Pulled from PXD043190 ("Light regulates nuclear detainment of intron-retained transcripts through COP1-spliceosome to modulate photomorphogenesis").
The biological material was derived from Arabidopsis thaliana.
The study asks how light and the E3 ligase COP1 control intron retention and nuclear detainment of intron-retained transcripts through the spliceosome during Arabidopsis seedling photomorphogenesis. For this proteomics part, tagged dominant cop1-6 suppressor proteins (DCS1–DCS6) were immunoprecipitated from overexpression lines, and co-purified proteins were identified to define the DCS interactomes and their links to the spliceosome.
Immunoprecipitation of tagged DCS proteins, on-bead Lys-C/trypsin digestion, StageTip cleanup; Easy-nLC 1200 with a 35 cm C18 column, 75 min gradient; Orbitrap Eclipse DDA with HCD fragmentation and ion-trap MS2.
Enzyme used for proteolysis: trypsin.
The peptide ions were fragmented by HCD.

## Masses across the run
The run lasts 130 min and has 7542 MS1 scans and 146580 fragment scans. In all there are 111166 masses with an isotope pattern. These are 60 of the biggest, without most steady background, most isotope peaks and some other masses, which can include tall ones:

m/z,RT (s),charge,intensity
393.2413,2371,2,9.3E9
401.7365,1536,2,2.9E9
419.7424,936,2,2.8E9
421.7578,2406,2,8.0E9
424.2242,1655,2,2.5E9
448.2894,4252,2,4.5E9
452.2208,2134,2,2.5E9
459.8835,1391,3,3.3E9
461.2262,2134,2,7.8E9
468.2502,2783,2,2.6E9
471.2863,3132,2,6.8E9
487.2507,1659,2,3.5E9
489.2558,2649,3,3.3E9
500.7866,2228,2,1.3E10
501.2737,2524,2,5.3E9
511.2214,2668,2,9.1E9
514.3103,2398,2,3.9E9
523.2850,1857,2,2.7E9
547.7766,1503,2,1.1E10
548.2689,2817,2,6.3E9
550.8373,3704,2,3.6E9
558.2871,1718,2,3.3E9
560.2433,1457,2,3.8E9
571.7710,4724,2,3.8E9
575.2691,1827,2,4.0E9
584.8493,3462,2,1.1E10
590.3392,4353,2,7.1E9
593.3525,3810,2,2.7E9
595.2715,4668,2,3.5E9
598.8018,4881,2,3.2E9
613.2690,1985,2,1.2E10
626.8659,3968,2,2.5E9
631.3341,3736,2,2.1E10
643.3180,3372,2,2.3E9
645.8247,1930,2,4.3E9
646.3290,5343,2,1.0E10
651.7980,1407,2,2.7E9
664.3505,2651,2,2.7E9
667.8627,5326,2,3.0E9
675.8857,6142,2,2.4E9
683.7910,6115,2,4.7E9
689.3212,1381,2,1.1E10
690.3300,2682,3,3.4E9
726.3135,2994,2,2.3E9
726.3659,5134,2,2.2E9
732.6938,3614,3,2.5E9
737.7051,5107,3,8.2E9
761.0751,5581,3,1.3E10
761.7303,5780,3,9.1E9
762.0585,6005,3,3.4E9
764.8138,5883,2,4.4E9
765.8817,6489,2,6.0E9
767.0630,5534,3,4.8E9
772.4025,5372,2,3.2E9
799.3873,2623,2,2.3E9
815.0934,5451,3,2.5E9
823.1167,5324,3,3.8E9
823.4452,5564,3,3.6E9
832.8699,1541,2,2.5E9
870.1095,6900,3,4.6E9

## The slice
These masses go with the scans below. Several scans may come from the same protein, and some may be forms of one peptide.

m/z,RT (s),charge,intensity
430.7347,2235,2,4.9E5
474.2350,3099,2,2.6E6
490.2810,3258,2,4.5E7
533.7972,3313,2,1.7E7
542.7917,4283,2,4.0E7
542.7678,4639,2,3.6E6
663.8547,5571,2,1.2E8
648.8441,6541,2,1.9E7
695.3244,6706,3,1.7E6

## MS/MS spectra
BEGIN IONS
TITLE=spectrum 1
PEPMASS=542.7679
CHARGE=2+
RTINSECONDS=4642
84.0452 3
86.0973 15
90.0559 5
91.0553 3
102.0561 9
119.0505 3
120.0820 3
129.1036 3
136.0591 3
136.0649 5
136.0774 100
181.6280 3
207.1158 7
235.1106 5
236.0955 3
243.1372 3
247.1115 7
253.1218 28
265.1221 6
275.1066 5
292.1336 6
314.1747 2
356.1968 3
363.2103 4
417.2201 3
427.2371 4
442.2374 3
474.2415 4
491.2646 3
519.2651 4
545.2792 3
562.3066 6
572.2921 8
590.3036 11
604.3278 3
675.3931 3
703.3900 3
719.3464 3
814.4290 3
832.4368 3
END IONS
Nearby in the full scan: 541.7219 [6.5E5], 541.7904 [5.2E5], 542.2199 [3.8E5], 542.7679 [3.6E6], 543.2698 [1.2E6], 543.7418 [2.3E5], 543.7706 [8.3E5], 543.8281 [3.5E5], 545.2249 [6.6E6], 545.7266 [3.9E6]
Fragment annotation: 84.0452 Imm-E-H2O; 86.0973 Imm-L/I; 90.0559 y1; 102.0561 Imm-E; 136.0774 Imm-Y; 207.1158 a2; 235.1106 b2; 243.1372 int(IE); 253.1218 y2; 292.1336 b3; 314.1747 int(AIE); 519.2651 b6; 562.3066 a7; 572.2921 b7-H2O; 590.3036 b7; 675.3931 a8; 703.3900 b8; 814.4290 b9-H2O; 832.4368 b9
Sequences that fit: {"YAGVGAAIEYA": "firm"}

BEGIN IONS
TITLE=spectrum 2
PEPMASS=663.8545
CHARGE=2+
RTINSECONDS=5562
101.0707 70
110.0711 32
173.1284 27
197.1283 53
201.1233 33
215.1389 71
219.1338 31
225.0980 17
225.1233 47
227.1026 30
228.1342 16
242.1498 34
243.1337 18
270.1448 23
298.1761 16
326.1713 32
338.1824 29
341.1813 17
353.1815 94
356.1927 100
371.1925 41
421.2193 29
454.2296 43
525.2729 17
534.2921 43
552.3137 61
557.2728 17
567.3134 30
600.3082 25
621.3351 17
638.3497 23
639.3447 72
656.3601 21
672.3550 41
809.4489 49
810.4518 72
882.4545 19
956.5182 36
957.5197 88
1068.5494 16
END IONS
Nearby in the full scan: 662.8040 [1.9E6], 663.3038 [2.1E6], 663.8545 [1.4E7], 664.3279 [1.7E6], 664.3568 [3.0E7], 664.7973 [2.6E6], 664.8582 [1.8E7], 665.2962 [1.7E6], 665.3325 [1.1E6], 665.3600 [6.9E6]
Fragment annotation: 101.0707 Imm-Q; 110.0711 Imm-H; 197.1283 int(PV); 201.1233 y2-H2O; 215.1389 a2; 219.1338 y2; 225.0980 int(HS); 225.1233 b2-H2O; 242.1498 int(LQ); 243.1337 b2; 298.1761 int(ISP); 338.1824 y3-H2O; 353.1815 b3-H2O; 356.1927 y3; 371.1925 b3; 421.2193 int(SPVH); 552.3137 y5; 557.2728 b5-H2O; 621.3351 y6-H2O; 639.3447 y6; 809.4489 y8; 956.5182 y9
Sequences that fit: {"ELQFGISPVHSI": "firm"}

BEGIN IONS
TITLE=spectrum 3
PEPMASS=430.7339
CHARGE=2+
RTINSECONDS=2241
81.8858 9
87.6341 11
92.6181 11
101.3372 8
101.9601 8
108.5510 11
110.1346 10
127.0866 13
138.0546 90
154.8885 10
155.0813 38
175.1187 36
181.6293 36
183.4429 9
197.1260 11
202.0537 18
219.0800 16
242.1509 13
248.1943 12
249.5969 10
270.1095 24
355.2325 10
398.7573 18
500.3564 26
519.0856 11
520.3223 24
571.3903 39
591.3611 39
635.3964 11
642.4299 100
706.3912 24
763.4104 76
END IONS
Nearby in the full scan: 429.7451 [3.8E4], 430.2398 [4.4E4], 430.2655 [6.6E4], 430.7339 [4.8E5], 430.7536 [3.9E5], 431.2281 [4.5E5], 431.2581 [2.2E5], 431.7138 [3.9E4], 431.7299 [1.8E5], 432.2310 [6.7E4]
Fragment annotation: 127.0866 a2; 155.0813 b2; 175.1187 y1; 270.1095 b3; 520.3223 y4; 591.3611 y5; 706.3912 y6; 763.4104 y7
Sequences that fit: {"PGDAFVVR": "firm"}

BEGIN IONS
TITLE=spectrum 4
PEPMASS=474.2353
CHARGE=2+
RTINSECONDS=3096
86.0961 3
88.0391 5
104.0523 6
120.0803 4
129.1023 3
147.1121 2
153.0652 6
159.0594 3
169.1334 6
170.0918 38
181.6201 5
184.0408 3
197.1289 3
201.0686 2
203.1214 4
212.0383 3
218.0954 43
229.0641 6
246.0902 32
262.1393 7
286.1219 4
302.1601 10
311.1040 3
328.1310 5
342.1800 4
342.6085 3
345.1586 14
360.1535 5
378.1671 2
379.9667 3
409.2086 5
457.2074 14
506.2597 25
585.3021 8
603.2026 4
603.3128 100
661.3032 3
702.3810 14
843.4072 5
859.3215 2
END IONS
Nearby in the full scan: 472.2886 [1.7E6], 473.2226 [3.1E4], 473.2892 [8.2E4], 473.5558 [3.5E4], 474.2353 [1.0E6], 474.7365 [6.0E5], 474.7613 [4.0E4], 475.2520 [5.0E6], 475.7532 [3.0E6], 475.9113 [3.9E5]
Fragment annotation: 88.0391 Imm-D; 104.0523 Imm-M; 120.0803 Imm-F; 129.1023 y1-H2O; 147.1121 y1; 169.1334 int(VP-CO); 197.1289 int(VP); 218.0954 a2; 229.0641 b2-NH3; 246.0902 b2; 262.1393 y2; 302.1601 y5++; 328.1310 b3-NH3; 342.1800 int(PPF); 345.1586 b3; 360.1535 int(PFD); 409.2086 y3; 457.2074 int(PPFD); 506.2597 y4; 585.3021 y5-H2O; 603.3128 y5; 702.3810 y6
Sequences that fit: {"NMVPPFDK": "firm"}

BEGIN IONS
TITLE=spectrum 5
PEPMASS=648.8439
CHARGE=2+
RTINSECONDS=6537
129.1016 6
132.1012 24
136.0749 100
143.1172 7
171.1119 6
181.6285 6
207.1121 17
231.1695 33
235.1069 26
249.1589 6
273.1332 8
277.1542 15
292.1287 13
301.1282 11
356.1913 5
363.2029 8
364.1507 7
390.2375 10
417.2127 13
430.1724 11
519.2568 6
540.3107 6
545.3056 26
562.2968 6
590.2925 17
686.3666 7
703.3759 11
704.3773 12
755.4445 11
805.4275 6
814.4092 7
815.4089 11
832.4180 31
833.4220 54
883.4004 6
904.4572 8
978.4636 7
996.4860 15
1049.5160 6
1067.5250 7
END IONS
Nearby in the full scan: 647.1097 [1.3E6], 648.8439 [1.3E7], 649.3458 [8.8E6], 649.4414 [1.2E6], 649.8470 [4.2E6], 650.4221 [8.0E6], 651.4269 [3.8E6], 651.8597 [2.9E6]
Against scan 1, this peptide measures about 212.15 Da heavier. The peaks in common include that scan's b2, b3, b6, b7, b8 and b9.
Fragment annotation: 132.1012 y1; 136.0749 Imm-Y; 143.1172 int(AV-CO); 171.1119 int(AV); 207.1121 a2; 231.1695 y2; 235.1069 b2; 292.1287 b3; 364.1507 int(EYA); 519.2568 b6; 562.2968 a7; 590.2925 b7; 703.3759 b8; 814.4092 b9-H2O; 832.4180 b9
Sequences that fit: {"YAGVGAAIEYAVL": "firm"}

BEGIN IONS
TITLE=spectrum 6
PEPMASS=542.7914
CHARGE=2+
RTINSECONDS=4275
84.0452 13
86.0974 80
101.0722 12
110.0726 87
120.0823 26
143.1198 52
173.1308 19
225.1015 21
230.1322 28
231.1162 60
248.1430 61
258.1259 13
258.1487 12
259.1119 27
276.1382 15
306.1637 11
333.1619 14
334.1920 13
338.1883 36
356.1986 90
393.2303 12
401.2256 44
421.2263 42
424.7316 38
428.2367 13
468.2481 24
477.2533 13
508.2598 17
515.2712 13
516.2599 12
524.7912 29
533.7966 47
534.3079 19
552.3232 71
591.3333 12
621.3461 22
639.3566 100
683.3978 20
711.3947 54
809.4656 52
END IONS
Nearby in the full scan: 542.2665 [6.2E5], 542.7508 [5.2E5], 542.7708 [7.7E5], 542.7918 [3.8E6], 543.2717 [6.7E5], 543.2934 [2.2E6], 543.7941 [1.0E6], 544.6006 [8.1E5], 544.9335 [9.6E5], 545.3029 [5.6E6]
Against scan 2, the neutral mass is about 242.13 Da lighter. Recurring here: scan 2's y3, y5, y6 and y8.
Fragment annotation: 84.0452 Imm-Q-NH3; 86.0974 Imm-L/I; 101.0722 a1; 110.0726 Imm-H; 120.0823 Imm-F; 225.1015 int(HS); 248.1430 a2; 258.1259 b2-H2O; 258.1487 int(GIS); 259.1119 b2-NH3; 276.1382 b2; 333.1619 b3; 334.1920 int(PVH); 338.1883 y3-H2O; 356.1986 y3; 421.2263 int(SPVH); 424.7316 b8-H2O++; 428.2367 b4-H2O; 468.2481 b9-H2O++; 477.2533 b9++; 515.2712 b5-H2O; 533.7966 precursor-H2O++; 534.3079 y5-H2O; 552.3232 y5; 621.3461 y6-H2O; 639.3566 y6; 711.3947 b7-H2O; 809.4656 y8
Sequences that fit: {"QFGISPVHSI": "firm"}

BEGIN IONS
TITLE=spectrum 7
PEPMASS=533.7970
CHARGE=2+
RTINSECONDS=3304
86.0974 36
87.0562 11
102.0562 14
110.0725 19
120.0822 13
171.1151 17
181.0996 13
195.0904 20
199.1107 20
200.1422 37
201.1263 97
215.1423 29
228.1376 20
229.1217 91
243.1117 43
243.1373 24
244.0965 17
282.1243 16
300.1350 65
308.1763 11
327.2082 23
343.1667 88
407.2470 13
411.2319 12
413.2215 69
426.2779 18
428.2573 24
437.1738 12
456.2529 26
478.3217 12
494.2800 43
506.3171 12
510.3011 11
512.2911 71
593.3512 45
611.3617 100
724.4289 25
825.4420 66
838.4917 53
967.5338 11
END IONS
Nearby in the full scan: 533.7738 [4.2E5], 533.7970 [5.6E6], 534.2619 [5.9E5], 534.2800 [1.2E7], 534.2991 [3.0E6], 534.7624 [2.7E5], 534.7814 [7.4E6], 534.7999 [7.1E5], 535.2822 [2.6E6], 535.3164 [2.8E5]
Fragment annotation: 86.0974 Imm-L/I; 87.0562 Imm-N; 102.0562 Imm-E; 110.0725 Imm-H; 171.1151 int(IG); 195.0904 int(GH); 200.1422 int(NI-CO); 201.1263 a2; 228.1376 int(NI); 229.1217 b2; 243.1117 y2; 244.0965 int(EN); 282.1243 y3-H2O; 300.1350 y3; 308.1763 int(IGH); 327.2082 int(NIV); 343.1667 b3; 407.2470 int(VIGH); 411.2319 y8-NH3++; 413.2215 y4; 426.2779 int(NIVV); 428.2573 a4; 456.2529 b4; 494.2800 y5-H2O; 512.2911 y5; 593.3512 y6-H2O; 611.3617 y6; 838.4917 y8; 967.5338 y9
Sequences that fit: {"VENIVVIGHS": "firm"}

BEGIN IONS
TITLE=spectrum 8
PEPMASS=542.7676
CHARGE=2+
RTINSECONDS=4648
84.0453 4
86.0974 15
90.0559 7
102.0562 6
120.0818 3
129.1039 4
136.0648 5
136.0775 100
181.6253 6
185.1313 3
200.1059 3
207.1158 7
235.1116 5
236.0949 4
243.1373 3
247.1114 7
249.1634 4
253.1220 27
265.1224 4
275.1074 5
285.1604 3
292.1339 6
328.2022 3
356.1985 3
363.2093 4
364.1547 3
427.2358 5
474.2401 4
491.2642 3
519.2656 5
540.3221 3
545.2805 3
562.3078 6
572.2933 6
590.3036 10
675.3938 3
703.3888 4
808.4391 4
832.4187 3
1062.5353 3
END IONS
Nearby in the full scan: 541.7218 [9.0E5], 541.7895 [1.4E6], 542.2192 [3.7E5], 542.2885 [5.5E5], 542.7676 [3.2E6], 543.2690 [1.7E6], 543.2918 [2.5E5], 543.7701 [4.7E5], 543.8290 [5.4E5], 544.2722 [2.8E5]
Same precursor as scan 1 and at about the same time. The peaks in common include that scan's b2, b3, b6, b7, b8, y1 and y2.
Fragment annotation: 84.0453 Imm-E-H2O; 86.0974 Imm-L/I; 90.0559 y1; 102.0562 Imm-E; 136.0775 Imm-Y; 185.1313 int(AI); 200.1059 int(GAA); 207.1158 a2; 235.1116 b2; 243.1373 int(IE); 253.1220 y2; 285.1604 int(AGVG); 292.1339 b3; 364.1547 y3-H2O; 519.2656 b6; 562.3078 a7; 572.2933 b7-H2O; 590.3036 b7; 675.3938 a8; 703.3888 b8
Sequences that fit: {"YAGVGAAIEYA": "firm"}

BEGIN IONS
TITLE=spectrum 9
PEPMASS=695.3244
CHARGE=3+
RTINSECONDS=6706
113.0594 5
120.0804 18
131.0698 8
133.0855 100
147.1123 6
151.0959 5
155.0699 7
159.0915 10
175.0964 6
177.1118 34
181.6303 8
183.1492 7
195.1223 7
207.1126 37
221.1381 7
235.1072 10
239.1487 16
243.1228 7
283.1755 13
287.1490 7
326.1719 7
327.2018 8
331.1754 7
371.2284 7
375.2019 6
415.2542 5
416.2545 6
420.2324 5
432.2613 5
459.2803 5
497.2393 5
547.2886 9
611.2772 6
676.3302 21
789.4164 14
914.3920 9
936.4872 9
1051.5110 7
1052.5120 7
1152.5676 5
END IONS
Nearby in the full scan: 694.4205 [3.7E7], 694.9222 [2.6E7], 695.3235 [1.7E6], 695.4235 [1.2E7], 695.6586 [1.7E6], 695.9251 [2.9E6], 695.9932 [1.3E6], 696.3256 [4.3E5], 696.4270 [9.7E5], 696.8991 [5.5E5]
Fragment annotation: 120.0804 Imm-F; 147.1123 y1; 159.0915 Imm-W; 207.1126 a2; 235.1072 b2; 326.1719 int(PLD); 432.2613 y3; 497.2393 int(PLDGN); 547.2886 y4; 611.2772 int(PLDGNN); 676.3302 y5; 789.4164 y6; 914.3920 b9-H2O; 936.4872 y7; 1051.5110 y8; 1052.5120 y8 iso1; 1152.5676 y9
Sequences that fit: {"SFPLDGNNSTDFIEDWVK": "firm"}

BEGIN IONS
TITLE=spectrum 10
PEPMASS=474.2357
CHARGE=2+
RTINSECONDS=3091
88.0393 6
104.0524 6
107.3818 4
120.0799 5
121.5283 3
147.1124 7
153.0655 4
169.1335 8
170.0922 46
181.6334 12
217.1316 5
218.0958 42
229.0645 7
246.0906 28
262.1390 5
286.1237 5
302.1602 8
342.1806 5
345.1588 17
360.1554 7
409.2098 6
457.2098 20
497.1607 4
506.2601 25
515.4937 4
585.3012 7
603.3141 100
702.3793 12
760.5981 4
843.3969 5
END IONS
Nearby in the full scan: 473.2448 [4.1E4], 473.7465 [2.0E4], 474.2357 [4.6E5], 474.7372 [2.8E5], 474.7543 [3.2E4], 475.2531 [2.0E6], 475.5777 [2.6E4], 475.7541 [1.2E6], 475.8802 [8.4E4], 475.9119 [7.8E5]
The same precursor as scan 4 and at about the same time. The peaks in common include scan 4's b3, y1, y2, y3, y4, y5, y5++ and y6.
Fragment annotation: 88.0393 Imm-D; 104.0524 Imm-M; 120.0799 Imm-F; 147.1124 y1; 218.0958 a2; 229.0645 b2-NH3; 246.0906 b2; 262.1390 y2; 302.1602 y5++; 342.1806 int(PPF); 345.1588 b3; 360.1554 int(PFD); 409.2098 y3; 457.2098 int(PPFD); 506.2601 y4; 585.3012 y5-H2O; 603.3141 y5; 702.3793 y6
Sequences that fit: {"NMVPPFDK": "firm"}

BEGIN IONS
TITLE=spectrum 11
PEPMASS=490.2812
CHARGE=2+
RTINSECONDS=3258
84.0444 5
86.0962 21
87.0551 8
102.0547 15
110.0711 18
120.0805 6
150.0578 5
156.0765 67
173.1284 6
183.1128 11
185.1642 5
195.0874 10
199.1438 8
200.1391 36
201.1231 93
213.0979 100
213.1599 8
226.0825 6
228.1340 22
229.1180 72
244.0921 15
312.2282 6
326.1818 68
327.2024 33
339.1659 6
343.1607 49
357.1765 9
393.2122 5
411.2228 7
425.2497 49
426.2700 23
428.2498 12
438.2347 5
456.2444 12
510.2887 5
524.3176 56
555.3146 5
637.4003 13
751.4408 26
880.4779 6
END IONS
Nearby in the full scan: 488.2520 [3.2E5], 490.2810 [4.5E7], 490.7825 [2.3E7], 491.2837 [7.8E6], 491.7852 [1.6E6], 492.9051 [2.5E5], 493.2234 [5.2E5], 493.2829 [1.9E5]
Compared with scan 7, the neutral mass is about 87.03 Da lighter. The peaks in common include scan 7's b2, b3 and b4. Moved by the same mass: that scan's y2 to 156.0765 (y1 here), y3 to 213.0979 (y2 here), y4 to 326.1818 (y3 here), y5 to 425.2497 (y4 here), y6 to 524.3176 (y5 here).
Fragment annotation: 84.0444 Imm-E-H2O; 86.0962 Imm-L/I; 87.0551 Imm-N; 102.0547 Imm-E; 110.0711 Imm-H; 156.0765 y1; 185.1642 int(IV-CO); 195.0874 y2-H2O; 199.1438 int(VV); 200.1391 int(NI-CO); 201.1231 a2; 213.0979 y2; 213.1599 int(IV); 226.0825 int(EN-H2O); 228.1340 int(NI); 229.1180 b2; 244.0921 int(EN); 312.2282 int(IVV); 326.1818 y3; 327.2024 int(NIV); 339.1659 int(ENI-H2O); 343.1607 b3; 357.1765 int(ENI); 425.2497 y4; 426.2700 int(NIVV); 428.2498 a4; 438.2347 b4-H2O; 456.2444 b4; 524.3176 y5; 555.3146 b5; 637.4003 y6; 751.4408 y7
Sequences that fit: {"VENIVVIGH": "firm"}

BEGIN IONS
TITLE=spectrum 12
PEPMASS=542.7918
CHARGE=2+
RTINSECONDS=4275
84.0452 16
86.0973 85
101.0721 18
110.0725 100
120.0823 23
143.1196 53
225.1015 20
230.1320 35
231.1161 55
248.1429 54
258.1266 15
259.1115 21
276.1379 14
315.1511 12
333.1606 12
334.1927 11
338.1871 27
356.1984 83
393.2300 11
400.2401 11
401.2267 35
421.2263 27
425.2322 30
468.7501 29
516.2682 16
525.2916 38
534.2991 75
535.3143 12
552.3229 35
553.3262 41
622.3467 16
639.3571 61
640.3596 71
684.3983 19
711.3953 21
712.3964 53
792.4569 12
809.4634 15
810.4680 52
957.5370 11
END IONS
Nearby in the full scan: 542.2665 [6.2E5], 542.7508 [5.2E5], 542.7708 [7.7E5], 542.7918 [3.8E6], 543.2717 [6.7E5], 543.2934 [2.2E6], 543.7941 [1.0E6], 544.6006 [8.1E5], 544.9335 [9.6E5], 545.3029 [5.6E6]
The same precursor as scan 6 and at about the same time. The peaks in common include that scan's b2, b3, y3, y5, y6 and y8.
Fragment annotation: 84.0452 Imm-Q-NH3; 86.0973 Imm-L/I; 101.0721 a1; 110.0725 Imm-H; 120.0823 Imm-F; 225.1015 int(HS); 248.1429 a2; 258.1266 b2-H2O; 259.1115 b2-NH3; 276.1379 b2; 315.1511 b3-H2O; 333.1606 b3; 334.1927 int(PVH); 338.1871 y3-H2O; 356.1984 y3; 421.2263 int(SPVH); 552.3229 y5; 639.3571 y6; 711.3953 b7-H2O; 809.4634 y8
Sequences that fit: {"QFGISPVHSI": "firm"}

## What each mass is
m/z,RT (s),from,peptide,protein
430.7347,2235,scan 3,PGDAFVVR,BCA2 (or a close relative)
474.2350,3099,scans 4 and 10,NMVPPFDK,BCA2 (or a close relative)
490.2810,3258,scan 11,VENIVVIGH,BCA2 (or a close relative)
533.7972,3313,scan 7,VENIVVIGHS,BCA2 (or a close relative)
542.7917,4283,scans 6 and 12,QFGISPVHSI,BCA2
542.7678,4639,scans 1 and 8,YAGVGAAIEYA,BCA2
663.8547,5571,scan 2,ELQFGISPVHSI,BCA2
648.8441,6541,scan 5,YAGVGAAIEYAVL,BCA2
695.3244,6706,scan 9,SFPLDGNNSTDFIEDWVK,BCA2 (or a close relative)

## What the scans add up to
- Scans 1, 2, 3, 4, 5, 6, 7, 8, 9, 10, 11 and 12: 9 peptides of Beta carbonic anhydrase 2, chloroplastic (BCA2, P42737). These scans cover residues 177-184, 188-195, 198-210, 214-223, 233-250 and 320-331 of its 331 residues. 5 of the peptides could also come from a close relative.